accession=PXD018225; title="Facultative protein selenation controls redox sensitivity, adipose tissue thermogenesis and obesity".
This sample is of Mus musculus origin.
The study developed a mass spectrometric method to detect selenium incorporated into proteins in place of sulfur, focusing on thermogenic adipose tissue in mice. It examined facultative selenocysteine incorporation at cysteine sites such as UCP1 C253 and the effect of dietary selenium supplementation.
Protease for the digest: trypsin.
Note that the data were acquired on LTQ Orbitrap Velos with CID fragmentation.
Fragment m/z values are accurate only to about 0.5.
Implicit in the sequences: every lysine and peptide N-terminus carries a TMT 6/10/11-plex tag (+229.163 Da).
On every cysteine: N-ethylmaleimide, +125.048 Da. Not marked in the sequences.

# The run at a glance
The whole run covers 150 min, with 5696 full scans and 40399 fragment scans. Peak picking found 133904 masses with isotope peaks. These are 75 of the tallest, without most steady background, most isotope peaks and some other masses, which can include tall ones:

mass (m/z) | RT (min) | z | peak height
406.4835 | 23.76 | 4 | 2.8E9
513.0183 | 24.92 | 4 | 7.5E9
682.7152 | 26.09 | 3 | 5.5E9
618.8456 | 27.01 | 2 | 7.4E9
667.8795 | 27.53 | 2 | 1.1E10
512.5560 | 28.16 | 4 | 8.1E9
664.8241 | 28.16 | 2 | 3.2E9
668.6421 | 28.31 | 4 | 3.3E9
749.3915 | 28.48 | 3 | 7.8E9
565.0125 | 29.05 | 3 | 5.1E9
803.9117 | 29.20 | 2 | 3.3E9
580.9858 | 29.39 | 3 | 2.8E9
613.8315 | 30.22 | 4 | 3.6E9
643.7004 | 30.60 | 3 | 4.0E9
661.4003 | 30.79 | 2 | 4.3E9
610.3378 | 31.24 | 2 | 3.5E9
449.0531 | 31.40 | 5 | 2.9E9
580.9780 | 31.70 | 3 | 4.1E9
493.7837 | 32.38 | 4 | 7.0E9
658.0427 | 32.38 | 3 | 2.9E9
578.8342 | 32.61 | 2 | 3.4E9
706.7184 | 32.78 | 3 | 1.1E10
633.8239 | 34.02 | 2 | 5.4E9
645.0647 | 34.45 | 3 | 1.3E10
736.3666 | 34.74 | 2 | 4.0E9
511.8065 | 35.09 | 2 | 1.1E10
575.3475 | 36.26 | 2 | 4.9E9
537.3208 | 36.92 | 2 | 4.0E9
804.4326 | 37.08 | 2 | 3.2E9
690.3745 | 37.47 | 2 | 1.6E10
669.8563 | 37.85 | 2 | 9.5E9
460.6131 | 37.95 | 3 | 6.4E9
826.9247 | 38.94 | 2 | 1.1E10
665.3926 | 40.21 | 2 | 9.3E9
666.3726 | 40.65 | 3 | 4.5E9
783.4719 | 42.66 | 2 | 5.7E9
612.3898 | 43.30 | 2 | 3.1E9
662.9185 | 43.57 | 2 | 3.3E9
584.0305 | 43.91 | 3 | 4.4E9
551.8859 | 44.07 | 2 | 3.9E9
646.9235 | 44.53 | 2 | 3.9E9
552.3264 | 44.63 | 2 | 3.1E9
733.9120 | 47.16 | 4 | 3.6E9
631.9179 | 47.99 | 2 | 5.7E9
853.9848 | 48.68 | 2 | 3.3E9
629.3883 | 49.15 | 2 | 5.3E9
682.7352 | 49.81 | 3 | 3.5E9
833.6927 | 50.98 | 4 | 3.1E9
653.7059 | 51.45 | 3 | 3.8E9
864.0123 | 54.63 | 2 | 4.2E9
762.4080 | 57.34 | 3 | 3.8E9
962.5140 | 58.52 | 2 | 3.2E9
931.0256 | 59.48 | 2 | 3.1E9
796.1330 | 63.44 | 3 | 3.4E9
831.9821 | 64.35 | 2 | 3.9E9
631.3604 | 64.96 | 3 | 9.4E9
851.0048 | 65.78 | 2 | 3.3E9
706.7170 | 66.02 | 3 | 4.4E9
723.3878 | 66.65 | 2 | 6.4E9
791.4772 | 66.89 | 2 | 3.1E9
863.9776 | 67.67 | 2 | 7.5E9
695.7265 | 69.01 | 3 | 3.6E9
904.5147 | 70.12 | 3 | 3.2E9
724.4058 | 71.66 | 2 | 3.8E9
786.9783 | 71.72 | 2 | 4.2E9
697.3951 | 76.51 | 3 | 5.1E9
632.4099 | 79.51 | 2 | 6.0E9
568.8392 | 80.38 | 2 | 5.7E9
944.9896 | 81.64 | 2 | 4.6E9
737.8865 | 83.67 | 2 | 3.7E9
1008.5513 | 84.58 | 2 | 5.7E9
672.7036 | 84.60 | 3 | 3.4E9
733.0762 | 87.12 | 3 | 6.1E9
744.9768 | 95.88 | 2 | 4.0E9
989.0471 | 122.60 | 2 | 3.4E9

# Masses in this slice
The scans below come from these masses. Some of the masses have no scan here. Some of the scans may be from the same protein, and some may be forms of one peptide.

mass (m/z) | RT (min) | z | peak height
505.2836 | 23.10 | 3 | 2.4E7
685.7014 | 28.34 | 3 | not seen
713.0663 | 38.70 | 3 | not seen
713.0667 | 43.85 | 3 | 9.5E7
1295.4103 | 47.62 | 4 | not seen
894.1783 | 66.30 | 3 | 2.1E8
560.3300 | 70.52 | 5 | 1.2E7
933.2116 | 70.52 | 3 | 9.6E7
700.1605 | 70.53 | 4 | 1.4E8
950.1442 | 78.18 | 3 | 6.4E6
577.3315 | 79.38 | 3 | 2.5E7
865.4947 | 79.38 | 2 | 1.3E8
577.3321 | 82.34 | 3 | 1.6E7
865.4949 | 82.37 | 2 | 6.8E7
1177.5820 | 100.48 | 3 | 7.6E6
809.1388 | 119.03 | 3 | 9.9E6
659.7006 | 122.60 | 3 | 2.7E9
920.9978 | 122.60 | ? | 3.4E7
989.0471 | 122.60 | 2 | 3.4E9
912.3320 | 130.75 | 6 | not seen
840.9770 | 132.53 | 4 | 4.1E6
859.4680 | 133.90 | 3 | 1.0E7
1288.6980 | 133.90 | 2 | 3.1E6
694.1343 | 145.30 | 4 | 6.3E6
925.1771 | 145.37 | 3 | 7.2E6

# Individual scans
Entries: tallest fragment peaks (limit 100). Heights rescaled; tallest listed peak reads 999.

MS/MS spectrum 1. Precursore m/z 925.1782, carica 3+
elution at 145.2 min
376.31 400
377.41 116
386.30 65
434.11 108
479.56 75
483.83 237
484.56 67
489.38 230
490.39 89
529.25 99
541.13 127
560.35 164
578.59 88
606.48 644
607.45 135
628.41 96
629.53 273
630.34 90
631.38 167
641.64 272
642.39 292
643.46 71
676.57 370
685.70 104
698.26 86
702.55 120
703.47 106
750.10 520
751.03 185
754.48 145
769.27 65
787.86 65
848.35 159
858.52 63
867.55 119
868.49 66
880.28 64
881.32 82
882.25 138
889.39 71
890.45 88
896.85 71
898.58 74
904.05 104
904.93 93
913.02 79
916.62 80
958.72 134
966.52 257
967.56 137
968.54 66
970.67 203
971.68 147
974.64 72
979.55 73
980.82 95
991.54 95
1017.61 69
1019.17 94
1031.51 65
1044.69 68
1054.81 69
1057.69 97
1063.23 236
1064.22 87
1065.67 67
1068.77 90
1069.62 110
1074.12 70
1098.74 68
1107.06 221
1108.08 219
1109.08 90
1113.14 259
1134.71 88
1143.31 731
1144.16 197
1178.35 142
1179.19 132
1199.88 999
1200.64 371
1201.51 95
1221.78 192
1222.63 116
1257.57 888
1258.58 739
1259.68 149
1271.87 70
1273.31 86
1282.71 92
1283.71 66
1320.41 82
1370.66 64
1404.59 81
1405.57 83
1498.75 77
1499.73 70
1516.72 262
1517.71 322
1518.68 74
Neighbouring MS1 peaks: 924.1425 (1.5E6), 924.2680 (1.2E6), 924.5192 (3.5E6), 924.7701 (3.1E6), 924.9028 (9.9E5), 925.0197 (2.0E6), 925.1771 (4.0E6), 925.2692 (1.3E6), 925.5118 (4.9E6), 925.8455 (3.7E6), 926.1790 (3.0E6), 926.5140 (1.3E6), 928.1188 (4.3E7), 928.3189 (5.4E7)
Fragment assignments: 376.31 [y1], 377.41 [y1 13C], 386.30 [a2], 489.38 [y2], 490.39 [y2 13C], 560.35 [y3], 606.48 [b9^2], 629.53 [y9^2], 631.38 [y4], 676.57 [b11-H2O^2], 685.70 [b11^2], 702.55 [y5], 750.10 [b12-H2O^2], 754.48 [b5], 867.55 [b6], 868.49 [b6 13C], 966.52 [b7], 967.56 [b7 13C], 1031.51 [y7], 1063.23 [b17-H2O^2], 1098.74 [b18-H2O^2], 1143.31 [b19^2], 1199.88 [b20^2], 1257.57 [y9], 1258.58 [y9 13C], 1282.71 [b10], 1283.71 [b10 13C], 1404.59 [y10], 1405.57 [y10 13C], 1498.75 [b12-H2O], 1499.73 [b12-H2O 13C], 1516.72 [b12]
Best match: SPQVILVNMASFPECTAAAIK (confidence 99%)

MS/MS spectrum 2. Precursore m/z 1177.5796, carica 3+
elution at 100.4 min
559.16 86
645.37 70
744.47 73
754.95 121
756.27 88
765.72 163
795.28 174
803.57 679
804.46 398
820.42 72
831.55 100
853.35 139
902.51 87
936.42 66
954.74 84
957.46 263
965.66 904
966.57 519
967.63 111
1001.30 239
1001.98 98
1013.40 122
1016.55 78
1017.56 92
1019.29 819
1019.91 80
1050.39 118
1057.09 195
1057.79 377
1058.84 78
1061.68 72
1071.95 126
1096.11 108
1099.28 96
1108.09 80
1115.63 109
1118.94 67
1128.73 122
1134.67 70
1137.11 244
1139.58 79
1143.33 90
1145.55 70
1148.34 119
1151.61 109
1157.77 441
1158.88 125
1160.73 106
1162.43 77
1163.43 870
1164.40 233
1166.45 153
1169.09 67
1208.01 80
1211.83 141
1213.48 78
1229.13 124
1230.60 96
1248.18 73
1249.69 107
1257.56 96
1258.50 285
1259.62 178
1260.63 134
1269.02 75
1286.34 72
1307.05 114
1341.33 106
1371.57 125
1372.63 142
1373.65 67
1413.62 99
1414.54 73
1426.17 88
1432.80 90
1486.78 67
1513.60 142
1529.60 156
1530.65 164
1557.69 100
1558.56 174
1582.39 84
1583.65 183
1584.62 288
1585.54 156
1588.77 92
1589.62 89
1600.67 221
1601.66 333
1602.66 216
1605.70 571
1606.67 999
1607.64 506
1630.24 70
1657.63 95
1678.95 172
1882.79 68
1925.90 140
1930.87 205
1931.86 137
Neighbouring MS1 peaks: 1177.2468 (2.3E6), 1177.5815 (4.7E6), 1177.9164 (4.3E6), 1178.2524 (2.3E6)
Fragment assignments: 645.37 [y5], 754.95 [y12^2], 803.57 [y13^2], 831.55 [y6], 853.35 [y14^2], 902.51 [y7], 936.42 [b6-H2O], 965.66 [y16^2], 1001.30 [y17^2], 1016.55 [y8], 1050.39 [y18^2], 1137.11 [b18^2], 1208.01 [y21^2], 1230.60 [b8], 1258.50 [y10], 1259.62 [y10 13C], 1371.57 [y11], 1413.62 [b10-H2O], 1513.60 [b11-NH3], 1530.65 [b11], 1557.69 [b25^2], 1583.65 [b12-H2O], 1584.62 [b12-NH3], 1585.54 [b12-NH3 13C], 1588.77 [y13-NH3], 1589.62 [y13-NH3 13C], 1601.66 [b12], 1602.66 [b12 13C], 1605.70 [y13], 1606.67 [y27-H2O^2], 1678.95 [b27^2], 1925.90 [b15]
Best match: AM(+15.99)DDT(+27.99)FYLSNVAPQVPHLNQNAWNNLER (confidence 85%) or anything else (confidence 15%)

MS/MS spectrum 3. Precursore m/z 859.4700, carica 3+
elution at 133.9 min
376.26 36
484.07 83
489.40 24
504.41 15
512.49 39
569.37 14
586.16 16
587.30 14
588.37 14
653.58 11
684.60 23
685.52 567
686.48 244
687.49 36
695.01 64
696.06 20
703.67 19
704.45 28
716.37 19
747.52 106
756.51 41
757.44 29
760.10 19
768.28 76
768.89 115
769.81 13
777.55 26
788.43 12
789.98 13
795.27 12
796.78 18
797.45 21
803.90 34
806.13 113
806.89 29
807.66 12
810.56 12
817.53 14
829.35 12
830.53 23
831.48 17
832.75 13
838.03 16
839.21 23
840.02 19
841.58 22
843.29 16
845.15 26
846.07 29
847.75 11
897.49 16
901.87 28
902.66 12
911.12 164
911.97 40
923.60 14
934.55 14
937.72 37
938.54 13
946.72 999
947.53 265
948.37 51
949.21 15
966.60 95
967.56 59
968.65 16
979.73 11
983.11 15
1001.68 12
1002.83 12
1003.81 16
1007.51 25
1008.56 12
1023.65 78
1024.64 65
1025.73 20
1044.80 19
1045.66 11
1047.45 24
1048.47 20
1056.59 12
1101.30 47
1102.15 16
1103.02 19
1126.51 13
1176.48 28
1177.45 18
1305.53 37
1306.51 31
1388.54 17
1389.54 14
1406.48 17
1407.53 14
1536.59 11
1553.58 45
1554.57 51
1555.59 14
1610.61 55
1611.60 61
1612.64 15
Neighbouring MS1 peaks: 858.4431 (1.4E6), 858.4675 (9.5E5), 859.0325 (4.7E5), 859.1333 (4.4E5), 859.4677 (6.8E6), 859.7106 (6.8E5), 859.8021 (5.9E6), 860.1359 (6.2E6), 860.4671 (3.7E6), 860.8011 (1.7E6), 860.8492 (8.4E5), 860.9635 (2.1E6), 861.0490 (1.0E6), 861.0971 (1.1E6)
Fragment assignments: 376.26 [y1], 484.07 [y7^2], 489.40 [y2], 512.49 [y8^2], 685.52 [y4], 686.48 [y4 13C], 695.01 [b9-H2O^2], 756.51 [y5], 768.28 [b10-H2O^2], 777.55 [b10^2], 806.13 [b11^2], 901.87 [b13-H2O^2], 911.12 [b13^2], 946.72 [b14^2], 966.60 [y7], 967.56 [y7 13C], 1023.65 [y8], 1047.45 [b6], 1101.30 [b17^2], 1176.48 [b7], 1177.45 [b7 13C], 1305.53 [b8], 1306.51 [b8 13C], 1553.58 [b10], 1554.57 [b10 13C], 1610.61 [b11], 1611.60 [b11 13C]
Best match: DM(+15.99)LCITEETFGPLAPVIK (confidence 99%)

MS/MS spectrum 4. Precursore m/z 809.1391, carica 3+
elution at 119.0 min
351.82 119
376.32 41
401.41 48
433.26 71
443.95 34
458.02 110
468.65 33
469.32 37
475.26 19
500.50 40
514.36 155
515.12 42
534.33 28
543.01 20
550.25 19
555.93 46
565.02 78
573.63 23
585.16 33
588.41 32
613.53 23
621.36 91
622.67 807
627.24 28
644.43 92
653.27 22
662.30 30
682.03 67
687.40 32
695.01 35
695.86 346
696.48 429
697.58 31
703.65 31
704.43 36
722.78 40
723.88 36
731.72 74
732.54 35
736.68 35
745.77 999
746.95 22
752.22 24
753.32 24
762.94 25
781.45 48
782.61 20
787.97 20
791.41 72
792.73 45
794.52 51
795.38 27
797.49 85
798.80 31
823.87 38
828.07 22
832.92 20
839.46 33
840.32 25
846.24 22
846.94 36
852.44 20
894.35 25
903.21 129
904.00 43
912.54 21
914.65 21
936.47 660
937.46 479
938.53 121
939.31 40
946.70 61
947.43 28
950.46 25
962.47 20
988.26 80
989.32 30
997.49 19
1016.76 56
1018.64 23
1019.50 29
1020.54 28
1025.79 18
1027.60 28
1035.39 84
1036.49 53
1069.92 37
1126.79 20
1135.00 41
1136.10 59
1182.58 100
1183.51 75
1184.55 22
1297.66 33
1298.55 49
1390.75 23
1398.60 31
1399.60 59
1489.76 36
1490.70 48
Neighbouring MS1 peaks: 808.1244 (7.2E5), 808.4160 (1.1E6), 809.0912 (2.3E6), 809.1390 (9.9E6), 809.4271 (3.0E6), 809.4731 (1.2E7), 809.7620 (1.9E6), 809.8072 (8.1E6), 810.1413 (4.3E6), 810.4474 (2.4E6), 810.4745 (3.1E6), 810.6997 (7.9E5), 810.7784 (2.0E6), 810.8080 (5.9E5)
Fragment assignments: 351.82 [b2^2], 458.02 [b4^2], 514.36 [b5^2], 621.36 [y5], 622.67 [b7^2], 695.86 [b8^2], 745.77 [b9^2], 839.46 [y7], 903.21 [b12^2], 914.65 [b4], 936.47 [y8], 937.46 [y8 13C], 988.26 [b14^2], 1027.60 [b5], 1035.39 [y9], 1036.49 [y9 13C], 1182.58 [y10], 1183.51 [y10 13C], 1297.66 [y11], 1390.75 [b8], 1398.60 [y12], 1489.76 [b9]
Best match: KDVLLTDFVPSMAVYIR (confidence 99%)

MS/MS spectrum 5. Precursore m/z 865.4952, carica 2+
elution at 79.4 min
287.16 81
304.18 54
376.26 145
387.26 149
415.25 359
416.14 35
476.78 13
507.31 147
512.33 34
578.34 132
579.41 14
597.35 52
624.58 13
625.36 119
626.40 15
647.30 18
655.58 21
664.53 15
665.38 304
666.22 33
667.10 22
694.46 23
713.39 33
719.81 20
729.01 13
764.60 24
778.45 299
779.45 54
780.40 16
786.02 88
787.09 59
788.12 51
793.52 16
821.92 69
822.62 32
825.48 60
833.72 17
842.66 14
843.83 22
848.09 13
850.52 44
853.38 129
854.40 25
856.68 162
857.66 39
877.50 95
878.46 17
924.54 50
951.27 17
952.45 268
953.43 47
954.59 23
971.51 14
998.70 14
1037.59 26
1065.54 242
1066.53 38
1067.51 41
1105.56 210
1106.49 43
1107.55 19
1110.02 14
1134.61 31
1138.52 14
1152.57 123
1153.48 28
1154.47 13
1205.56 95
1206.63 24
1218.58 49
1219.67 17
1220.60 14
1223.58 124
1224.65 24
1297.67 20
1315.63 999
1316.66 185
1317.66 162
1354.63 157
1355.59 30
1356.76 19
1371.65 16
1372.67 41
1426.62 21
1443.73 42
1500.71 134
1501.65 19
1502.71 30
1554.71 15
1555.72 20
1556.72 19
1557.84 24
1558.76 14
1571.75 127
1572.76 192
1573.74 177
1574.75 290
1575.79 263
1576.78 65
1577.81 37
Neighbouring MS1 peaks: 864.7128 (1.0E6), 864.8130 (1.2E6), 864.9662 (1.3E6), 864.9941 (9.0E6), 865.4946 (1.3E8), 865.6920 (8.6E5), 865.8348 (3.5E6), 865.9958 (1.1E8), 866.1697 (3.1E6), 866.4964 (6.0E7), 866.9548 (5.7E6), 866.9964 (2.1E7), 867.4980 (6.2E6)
Fragment assignments: 287.16 [b1], 376.26 [y1], 387.26 [a2], 415.25 [b2], 416.14 [b2 13C], 507.31 [y2], 512.33 [b3], 578.34 [y3], 579.41 [y3 13C], 597.35 [a4], 625.36 [b4], 626.40 [b4 13C], 665.38 [y4], 666.22 [y4 13C], 713.39 [y10-H2O^2], 778.45 [y5], 779.45 [y5 13C], 825.48 [a5], 853.38 [b5], 854.40 [b5 13C], 856.68 [prec-H2O^2], 877.50 [y6], 878.46 [y6 13C], 924.54 [a6], 952.45 [b6], 953.43 [b6 13C], 1037.59 [a7], 1065.54 [b7], 1066.53 [b7 13C], 1105.56 [y7], 1106.49 [y7 13C], 1134.61 [b8-H2O], 1152.57 [b8], 1153.48 [b8 13C], 1205.56 [b9-H2O], 1218.58 [y8], 1219.67 [y8 13C], 1223.58 [b9], 1224.65 [b9 13C], 1315.63 [y9], 1316.66 [y9 13C], 1354.63 [b10], 1355.59 [b10 13C], 1443.73 [y10]
Best match: GQPLCVLSAMK (confidence 99%)

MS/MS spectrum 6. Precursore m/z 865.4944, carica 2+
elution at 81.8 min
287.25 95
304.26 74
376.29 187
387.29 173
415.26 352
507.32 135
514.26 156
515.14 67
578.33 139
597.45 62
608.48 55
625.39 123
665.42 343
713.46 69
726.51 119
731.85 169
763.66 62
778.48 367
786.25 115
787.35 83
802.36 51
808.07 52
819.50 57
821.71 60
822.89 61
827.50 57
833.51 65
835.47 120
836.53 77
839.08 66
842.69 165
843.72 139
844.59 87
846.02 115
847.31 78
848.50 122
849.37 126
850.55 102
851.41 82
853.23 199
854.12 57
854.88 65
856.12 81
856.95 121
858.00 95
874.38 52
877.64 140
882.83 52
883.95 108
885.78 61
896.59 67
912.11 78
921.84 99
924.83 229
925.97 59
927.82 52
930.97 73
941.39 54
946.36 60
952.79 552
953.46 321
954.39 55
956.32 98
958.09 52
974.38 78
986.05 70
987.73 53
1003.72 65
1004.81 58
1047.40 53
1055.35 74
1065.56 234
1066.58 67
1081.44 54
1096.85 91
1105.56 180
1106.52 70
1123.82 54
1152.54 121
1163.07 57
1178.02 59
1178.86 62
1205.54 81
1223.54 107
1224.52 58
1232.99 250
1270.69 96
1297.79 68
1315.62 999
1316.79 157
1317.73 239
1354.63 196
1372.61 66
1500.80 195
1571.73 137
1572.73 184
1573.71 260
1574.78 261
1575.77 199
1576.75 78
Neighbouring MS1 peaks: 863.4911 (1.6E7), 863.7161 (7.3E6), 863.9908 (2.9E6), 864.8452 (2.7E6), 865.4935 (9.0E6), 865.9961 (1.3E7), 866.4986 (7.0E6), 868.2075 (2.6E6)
The same precursor as scan 5, but 2 min later. The peaks in common include scan 5's y1, y2, y3, y4, y5, y6, y7 and y9.
Fragment assignments: 287.25 [b1], 376.29 [y1], 387.29 [a2], 415.26 [b2], 507.32 [y2], 578.33 [y3], 597.45 [a4], 608.48 [b4-NH3], 625.39 [b4], 665.42 [y4], 778.48 [y5], 835.47 [b5-H2O], 877.64 [y6], 1065.56 [b7], 1066.58 [b7 13C], 1105.56 [y7], 1106.52 [y7 13C], 1152.54 [b8], 1223.54 [b9], 1224.52 [b9 13C], 1297.79 [y9-H2O], 1315.62 [y9], 1316.79 [y9 13C], 1354.63 [b10]
Best match: GQPLCVLSAMK (confidence 99%)

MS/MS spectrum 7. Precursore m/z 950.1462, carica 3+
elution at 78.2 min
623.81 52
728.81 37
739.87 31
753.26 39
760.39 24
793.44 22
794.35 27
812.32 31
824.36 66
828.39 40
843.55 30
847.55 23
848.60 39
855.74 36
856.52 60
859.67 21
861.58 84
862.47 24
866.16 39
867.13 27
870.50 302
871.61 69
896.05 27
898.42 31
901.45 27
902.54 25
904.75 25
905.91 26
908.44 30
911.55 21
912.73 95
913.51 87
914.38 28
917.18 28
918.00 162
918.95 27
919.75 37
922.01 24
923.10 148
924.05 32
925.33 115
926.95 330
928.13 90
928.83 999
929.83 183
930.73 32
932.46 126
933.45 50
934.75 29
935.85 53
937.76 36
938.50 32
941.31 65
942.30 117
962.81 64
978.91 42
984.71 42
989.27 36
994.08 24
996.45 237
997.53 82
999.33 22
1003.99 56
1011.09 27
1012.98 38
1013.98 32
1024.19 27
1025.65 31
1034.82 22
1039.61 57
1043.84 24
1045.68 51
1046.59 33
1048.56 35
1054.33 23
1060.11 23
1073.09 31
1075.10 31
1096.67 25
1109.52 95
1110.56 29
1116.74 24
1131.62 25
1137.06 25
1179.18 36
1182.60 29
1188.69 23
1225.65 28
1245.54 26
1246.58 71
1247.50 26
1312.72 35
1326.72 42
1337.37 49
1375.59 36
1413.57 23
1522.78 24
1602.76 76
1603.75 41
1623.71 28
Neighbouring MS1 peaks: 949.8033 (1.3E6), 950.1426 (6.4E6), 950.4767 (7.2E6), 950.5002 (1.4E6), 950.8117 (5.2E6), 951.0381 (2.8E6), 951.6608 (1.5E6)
Fragment assignments: 623.81 [y11^2], 812.32 [y14^2], 824.36 [y7], 828.39 [b5], 861.58 [b12-H2O^2], 870.50 [b12^2], 918.00 [b13-H2O^2], 925.33 [y8], 926.95 [b13^2], 942.30 [b6], 996.45 [y9], 997.53 [y9 13C], 1012.98 [b15^2], 1109.52 [y10], 1110.56 [y10 13C], 1225.65 [b8], 1245.54 [y21^2], 1246.58 [y11], 1247.50 [y11 13C], 1326.72 [b9], 1375.59 [y12], 1522.78 [y13], 1602.76 [b11], 1603.75 [b11 13C], 1623.71 [y14]
Best match: ELNNQNPWTFEHIATANM(+15.99)FGIR (confidence 99%)

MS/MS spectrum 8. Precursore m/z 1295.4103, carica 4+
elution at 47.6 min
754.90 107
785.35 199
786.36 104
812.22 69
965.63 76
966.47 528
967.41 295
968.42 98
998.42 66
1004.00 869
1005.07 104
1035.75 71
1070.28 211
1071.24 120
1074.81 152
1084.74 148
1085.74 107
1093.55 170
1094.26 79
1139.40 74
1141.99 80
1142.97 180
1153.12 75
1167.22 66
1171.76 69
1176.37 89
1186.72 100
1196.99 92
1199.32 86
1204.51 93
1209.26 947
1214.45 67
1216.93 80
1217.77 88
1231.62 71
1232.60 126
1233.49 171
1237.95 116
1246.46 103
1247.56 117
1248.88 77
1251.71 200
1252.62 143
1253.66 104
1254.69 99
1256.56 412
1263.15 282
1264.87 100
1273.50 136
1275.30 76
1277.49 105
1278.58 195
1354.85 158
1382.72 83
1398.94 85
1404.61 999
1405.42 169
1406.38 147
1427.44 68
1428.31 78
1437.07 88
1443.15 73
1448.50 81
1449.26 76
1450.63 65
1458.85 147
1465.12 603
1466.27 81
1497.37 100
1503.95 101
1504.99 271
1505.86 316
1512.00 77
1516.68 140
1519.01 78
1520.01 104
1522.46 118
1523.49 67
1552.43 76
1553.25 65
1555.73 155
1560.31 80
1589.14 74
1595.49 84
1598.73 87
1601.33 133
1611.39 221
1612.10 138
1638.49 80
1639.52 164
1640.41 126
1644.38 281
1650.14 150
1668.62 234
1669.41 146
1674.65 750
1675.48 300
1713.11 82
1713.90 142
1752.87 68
Fragment assignments: -
Best match: unidentified

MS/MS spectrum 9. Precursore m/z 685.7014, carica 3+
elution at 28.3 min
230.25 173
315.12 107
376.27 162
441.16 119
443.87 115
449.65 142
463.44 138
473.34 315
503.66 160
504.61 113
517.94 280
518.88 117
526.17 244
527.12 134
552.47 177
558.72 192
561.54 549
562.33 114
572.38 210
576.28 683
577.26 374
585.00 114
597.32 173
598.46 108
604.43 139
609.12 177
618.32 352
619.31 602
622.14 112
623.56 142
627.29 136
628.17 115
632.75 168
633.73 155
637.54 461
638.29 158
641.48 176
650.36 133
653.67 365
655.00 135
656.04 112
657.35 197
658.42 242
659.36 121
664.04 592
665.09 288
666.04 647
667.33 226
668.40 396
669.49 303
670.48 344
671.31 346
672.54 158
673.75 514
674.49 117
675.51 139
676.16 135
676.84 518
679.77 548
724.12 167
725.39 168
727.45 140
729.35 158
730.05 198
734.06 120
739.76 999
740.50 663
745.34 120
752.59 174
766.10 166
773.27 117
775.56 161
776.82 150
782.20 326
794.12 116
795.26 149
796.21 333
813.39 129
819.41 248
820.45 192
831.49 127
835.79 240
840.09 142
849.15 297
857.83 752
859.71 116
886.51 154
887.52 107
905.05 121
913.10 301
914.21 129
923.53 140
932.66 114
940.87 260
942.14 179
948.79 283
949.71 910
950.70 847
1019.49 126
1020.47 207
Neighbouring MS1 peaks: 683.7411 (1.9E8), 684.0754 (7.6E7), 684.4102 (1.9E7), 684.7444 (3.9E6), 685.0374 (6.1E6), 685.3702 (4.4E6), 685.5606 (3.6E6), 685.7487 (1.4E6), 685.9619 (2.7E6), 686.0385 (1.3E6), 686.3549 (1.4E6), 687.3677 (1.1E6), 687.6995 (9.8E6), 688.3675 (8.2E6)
Fragment assignments: 572.38 [b3], 637.54 [b10^2], 666.04 [b11^2], 679.77 [prec-H2O^3], 725.39 [y7], 782.20 [y8]
Best match: RGELTGPGFEGPGGEPIR (confidence 40%) or anything else (confidence 60%)

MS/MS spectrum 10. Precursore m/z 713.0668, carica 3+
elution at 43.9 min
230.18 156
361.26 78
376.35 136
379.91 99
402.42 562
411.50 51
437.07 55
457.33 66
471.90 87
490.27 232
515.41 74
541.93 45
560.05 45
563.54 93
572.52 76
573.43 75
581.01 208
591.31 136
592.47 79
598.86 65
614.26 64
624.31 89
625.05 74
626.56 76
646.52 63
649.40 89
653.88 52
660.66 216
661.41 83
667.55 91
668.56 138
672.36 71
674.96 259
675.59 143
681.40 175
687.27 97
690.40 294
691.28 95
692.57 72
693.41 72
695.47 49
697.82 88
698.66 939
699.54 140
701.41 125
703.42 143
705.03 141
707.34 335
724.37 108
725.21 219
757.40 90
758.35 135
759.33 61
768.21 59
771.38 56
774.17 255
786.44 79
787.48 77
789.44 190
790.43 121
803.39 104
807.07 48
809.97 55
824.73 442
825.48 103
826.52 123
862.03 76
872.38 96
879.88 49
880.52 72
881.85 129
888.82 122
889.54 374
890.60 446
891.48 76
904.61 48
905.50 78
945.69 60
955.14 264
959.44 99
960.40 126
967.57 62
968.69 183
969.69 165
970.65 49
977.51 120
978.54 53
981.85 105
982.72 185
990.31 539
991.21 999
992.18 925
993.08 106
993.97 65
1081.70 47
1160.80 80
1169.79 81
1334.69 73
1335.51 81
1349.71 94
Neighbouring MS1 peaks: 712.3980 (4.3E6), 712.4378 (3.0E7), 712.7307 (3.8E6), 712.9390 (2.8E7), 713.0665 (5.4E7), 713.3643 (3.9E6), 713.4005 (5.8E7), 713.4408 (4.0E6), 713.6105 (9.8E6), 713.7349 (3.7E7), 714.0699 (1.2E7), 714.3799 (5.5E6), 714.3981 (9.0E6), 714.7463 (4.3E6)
Fragment assignments: 361.26 [b1], 376.35 [y1], 402.42 [y5^2], 490.27 [b2], 515.41 [y2-NH3], 581.01 [y8^2], 591.31 [b3], 624.31 [y9^2], 672.36 [b4-H2O], 674.96 [y10^2], 690.40 [b4], 691.28 [b4 13C], 707.34 [prec-H2O^3], 724.37 [y11^2], 771.38 [b5-H2O], 774.17 [y12^2], 786.44 [y5-NH3], 789.44 [b5], 790.43 [b5 13C], 803.39 [b13^2 or y5], 824.73 [y13^2], 872.38 [b6-H2O or b14-H2O^2], 881.85 [b14^2], 890.60 [b6], 891.48 [b6 13C], 977.51 [b7], 978.54 [b7 13C], 1160.80 [y8], 1334.69 [b10]
Best match: METVVTSPMEGTIRK (confidence 99%)

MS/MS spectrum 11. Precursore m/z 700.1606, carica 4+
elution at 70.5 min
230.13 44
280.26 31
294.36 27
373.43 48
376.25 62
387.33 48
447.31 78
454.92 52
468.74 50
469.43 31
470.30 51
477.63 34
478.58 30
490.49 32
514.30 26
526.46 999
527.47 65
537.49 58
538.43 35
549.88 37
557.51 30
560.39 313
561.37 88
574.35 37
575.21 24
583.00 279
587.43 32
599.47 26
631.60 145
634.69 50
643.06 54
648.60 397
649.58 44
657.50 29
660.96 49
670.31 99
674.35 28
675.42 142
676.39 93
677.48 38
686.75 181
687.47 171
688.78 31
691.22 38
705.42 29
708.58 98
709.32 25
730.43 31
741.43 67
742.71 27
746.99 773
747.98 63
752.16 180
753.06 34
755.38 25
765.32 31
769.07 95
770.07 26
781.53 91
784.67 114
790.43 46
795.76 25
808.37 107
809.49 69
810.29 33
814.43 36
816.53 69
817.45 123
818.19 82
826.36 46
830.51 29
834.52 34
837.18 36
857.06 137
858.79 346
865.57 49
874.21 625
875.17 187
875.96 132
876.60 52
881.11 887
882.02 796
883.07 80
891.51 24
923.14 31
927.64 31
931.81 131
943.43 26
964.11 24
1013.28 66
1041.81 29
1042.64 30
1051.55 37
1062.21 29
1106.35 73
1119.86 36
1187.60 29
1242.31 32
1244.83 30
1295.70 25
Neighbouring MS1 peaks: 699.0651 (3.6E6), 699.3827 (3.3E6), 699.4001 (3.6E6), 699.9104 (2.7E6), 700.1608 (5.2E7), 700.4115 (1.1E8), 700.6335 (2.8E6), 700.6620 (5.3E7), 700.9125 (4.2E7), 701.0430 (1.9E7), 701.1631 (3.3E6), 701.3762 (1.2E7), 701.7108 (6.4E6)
Fragment assignments: 376.25 [y1], 447.31 [y2], 526.46 [b4^2], 560.39 [y3], 561.37 [y3 13C], 583.00 [b5^2], 587.43 [b1], 631.60 [y7^2], 648.60 [b6^2], 675.42 [y4], 686.75 [y8-H2O^2 or y8-NH3^2], 708.58 [b11^3], 746.99 [b12^3], 752.16 [y9^2], 769.07 [b8^2], 784.67 [b13^3], 790.43 [y5], 808.37 [b14^3 or y10-H2O^2], 874.21 [y11^2], 931.81 [y12^2], 1051.55 [b4], 1295.70 [b6]
Best match: KWYDLMIQNKDDLAK (confidence 99%)

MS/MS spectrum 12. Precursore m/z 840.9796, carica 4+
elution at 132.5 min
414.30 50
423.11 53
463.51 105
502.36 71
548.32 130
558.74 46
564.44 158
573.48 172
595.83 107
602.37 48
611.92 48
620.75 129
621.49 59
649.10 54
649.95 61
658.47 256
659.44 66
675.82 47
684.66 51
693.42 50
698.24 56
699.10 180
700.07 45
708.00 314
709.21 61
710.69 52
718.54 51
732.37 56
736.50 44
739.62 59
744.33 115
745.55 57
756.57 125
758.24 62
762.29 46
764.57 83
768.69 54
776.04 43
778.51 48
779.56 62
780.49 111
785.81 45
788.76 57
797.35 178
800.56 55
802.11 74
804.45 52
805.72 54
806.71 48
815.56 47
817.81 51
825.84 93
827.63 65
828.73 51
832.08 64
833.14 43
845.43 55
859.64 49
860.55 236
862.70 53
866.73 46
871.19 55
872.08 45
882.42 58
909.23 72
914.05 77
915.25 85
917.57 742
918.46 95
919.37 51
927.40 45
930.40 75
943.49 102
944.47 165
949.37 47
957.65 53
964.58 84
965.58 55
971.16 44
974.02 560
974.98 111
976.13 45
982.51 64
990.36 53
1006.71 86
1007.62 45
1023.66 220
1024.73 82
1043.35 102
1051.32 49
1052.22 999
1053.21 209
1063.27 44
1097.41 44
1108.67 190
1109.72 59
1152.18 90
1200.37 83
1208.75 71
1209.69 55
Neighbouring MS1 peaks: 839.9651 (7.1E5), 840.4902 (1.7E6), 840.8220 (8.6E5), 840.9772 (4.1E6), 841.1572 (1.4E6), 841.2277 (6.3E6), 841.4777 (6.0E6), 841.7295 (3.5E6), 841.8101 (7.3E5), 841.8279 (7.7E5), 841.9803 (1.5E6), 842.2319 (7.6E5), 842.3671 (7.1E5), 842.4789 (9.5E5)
Fragment assignments: 548.32 [b3], 658.47 [b11^2], 708.00 [b12^2], 744.33 [b5], 764.57 [b13^2], 845.43 [b6], 860.55 [y13^2], 917.57 [y14^2], 944.47 [b7], 974.02 [y15^2], 1023.66 [y16^2], 1052.22 [y17^2], 1108.67 [y18^2], 1152.18 [y19^2]
Best match: GFNPVTVNSLGVLNGAQLFSLNKDELR (confidence 99%)

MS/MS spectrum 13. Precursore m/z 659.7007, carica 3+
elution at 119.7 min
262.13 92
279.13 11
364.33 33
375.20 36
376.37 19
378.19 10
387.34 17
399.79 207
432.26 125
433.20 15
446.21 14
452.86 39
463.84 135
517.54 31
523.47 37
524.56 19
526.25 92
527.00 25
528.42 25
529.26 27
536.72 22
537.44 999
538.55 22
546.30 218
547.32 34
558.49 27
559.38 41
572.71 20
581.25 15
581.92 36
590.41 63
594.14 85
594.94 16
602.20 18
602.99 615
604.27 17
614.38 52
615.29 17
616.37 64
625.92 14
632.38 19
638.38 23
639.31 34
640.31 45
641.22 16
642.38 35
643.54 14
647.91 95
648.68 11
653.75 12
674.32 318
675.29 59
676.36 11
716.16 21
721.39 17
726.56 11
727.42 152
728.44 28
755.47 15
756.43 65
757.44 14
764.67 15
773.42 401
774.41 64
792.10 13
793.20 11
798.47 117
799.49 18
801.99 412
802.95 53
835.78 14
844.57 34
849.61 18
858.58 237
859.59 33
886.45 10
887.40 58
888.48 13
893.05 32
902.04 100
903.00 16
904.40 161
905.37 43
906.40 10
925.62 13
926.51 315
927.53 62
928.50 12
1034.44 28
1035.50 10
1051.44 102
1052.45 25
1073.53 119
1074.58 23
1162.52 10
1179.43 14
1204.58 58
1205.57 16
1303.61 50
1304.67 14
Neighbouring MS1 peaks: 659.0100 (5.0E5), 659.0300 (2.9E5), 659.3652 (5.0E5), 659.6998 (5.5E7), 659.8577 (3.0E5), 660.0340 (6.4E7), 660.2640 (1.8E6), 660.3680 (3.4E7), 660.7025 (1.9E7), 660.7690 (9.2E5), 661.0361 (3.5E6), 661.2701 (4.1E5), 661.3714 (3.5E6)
Fragment assignments: 262.13 [y2], 375.20 [y3], 399.79 [b6^2], 432.26 [y4], 433.20 [y4 13C], 452.86 [y8^2], 463.84 [b7^2], 526.25 [y9^2], 529.26 [y5-NH3], 537.44 [b8^2], 546.30 [y5], 547.32 [y5 13C], 590.41 [y10^2], 602.99 [b9^2], 614.38 [b4], 615.29 [b4 13C], 674.32 [y6], 675.29 [y6 13C], 727.42 [b5], 728.44 [b5 13C], 756.43 [y7-NH3], 757.44 [y7-NH3 13C], 773.42 [y7], 774.41 [y7 13C], 798.47 [b6], 799.49 [b6 13C], 801.99 [b13^2], 858.58 [b14^2], 887.40 [y8-NH3], 888.48 [y8-NH3 13C], 893.05 [b15-H2O^2], 902.04 [b15^2], 904.40 [y8], 905.37 [y8 13C], 926.51 [b7], 927.53 [b7 13C], 1034.44 [y9-NH3], 1035.50 [y9-NH3 13C], 1051.44 [y9], 1052.45 [y9 13C], 1073.53 [b8], 1074.58 [b8 13C], 1204.58 [b9], 1205.57 [b9 13C], 1303.61 [b10], 1304.67 [b10 13C]
Best match: IVGDLAQFMVQNGLSR (confidence 99%)

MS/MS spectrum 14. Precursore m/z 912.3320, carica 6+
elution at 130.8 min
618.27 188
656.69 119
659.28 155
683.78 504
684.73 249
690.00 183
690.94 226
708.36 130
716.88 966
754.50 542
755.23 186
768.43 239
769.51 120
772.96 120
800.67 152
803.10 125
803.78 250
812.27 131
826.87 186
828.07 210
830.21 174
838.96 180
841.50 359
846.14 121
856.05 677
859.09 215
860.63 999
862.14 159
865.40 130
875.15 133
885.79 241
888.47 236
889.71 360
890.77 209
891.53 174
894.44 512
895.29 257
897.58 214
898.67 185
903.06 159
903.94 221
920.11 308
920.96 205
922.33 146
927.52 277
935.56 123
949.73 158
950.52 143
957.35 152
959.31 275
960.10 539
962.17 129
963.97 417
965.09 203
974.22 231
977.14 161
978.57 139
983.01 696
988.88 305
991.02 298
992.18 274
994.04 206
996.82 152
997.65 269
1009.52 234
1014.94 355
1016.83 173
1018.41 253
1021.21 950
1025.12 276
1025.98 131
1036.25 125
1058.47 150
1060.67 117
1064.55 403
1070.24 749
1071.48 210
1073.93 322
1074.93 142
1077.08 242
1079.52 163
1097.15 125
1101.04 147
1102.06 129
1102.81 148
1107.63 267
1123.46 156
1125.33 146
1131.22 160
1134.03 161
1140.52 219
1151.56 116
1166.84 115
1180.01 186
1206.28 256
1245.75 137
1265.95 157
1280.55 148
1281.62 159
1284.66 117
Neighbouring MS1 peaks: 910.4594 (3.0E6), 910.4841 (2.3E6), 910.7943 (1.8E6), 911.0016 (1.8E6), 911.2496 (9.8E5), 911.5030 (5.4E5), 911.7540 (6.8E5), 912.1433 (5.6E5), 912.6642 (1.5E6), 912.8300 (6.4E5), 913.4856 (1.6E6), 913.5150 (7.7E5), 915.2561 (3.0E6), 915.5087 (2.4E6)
Fragment assignments: -
Best match: no reliable match

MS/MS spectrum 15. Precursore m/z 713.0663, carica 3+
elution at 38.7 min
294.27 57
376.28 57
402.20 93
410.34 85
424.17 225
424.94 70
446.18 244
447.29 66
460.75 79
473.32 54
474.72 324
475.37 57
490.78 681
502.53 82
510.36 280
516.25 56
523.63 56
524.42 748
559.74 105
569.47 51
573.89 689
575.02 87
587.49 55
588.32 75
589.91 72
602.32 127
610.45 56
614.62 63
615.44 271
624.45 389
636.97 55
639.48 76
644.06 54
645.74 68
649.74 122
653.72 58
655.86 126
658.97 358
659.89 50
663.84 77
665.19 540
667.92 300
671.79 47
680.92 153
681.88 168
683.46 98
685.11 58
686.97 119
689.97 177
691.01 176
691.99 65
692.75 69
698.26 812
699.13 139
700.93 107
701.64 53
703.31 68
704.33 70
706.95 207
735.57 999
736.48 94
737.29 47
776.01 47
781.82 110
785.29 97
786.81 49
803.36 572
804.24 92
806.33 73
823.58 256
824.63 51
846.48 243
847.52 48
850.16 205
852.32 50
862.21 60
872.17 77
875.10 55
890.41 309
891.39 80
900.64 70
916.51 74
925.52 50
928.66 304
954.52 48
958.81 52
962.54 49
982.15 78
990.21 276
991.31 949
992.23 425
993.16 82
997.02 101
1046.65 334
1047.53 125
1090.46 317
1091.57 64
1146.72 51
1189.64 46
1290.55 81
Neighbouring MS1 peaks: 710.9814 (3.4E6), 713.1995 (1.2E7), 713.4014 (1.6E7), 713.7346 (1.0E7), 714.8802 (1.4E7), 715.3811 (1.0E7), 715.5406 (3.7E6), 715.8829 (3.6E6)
Fragment assignments: 402.20 [y7^2], 424.17 [b3^2], 446.18 [y4], 447.29 [y4 13C], 474.72 [b4^2], 524.42 [b5^2], 573.89 [b6^2], 587.49 [b1], 615.44 [b7-H2O^2], 624.45 [b7^2], 645.74 [y12^2], 658.97 [b8-H2O^2], 667.92 [b8^2], 706.95 [prec-H2O^3], 776.01 [y14^2], 781.82 [b10^2], 785.29 [y7-H2O], 803.36 [y7], 804.24 [y7 13C], 846.48 [b11^2], 890.41 [y8], 891.39 [y8 13C], 925.52 [b13^2], 982.15 [b14^2], 991.31 [y9], 992.23 [y9 13C], 1090.46 [y10], 1091.57 [y10 13C], 1146.72 [b6], 1189.64 [y11], 1290.55 [y12]
Best match: KMETVVTSPMEGTIR (confidence 99%)

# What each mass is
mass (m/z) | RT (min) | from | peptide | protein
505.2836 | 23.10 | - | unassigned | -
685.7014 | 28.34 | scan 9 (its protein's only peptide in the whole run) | RGELTGPGFEGPGGEPIR (only a guess) | Arhgef17, if the peptide is right (rests on one peptide)
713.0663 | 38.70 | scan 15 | KMETVVTSPMEGTIR | Pc
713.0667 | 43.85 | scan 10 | METVVTSPMEGTIRK | Pc
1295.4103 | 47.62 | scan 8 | unassigned | -
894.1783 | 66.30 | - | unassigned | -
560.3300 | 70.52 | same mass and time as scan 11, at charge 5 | KWYDLMIQNKDDLAK | Aldh5a1
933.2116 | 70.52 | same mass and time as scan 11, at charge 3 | KWYDLMIQNKDDLAK | Aldh5a1
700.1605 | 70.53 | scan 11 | KWYDLMIQNKDDLAK | Aldh5a1
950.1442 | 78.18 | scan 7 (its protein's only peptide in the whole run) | ELNNQNPWTFEHIATANM(+15.99)FGIR | Mrpl16 (rests on one peptide)
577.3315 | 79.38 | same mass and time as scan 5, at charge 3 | GQPLCVLSAMK | Pc
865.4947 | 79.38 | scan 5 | GQPLCVLSAMK | Pc
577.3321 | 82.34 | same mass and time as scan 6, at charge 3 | GQPLCVLSAMK | Pc
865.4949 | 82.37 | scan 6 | GQPLCVLSAMK | Pc
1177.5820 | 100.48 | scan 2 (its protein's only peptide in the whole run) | AM(+15.99)DDT(+27.99)FYLSNVAPQVPHLNQNAWNNLER | Endog (rests on one peptide)
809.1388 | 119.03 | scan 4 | KDVLLTDFVPSMAVYIR | Dhrs7b
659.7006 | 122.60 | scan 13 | IVGDLAQFMVQNGLSR | Pc
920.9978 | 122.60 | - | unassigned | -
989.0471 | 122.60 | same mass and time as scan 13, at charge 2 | IVGDLAQFMVQNGLSR | Pc
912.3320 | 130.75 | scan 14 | unassigned | -
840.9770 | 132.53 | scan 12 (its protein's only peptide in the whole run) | GFNPVTVNSLGVLNGAQLFSLNKDELR | Eps8 (rests on one peptide)
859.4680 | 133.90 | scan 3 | DM(+15.99)LCITEETFGPLAPVIK | Aldh5a1
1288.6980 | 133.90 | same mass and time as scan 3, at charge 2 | DM(+15.99)LCITEETFGPLAPVIK | Aldh5a1
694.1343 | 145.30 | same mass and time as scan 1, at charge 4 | SPQVILVNMASFPECTAAAIK | Mrrf
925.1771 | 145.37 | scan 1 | SPQVILVNMASFPECTAAAIK | Mrrf

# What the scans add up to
- Scans 3 and 11: 2 peptides of Succinate-semialdehyde dehydrogenase, mitochondrial (Aldh5a1, Q8BWF0). These scans cover residues 114-128 and 419-436 of its 523 residues.
- Scans 5, 6, 10, 13 and 15: 4 peptides of Pyruvate carboxylase, mitochondrial (Pc, Q05920). These scans cover residues 913-928 and 1134-1159 of its 1178 residues.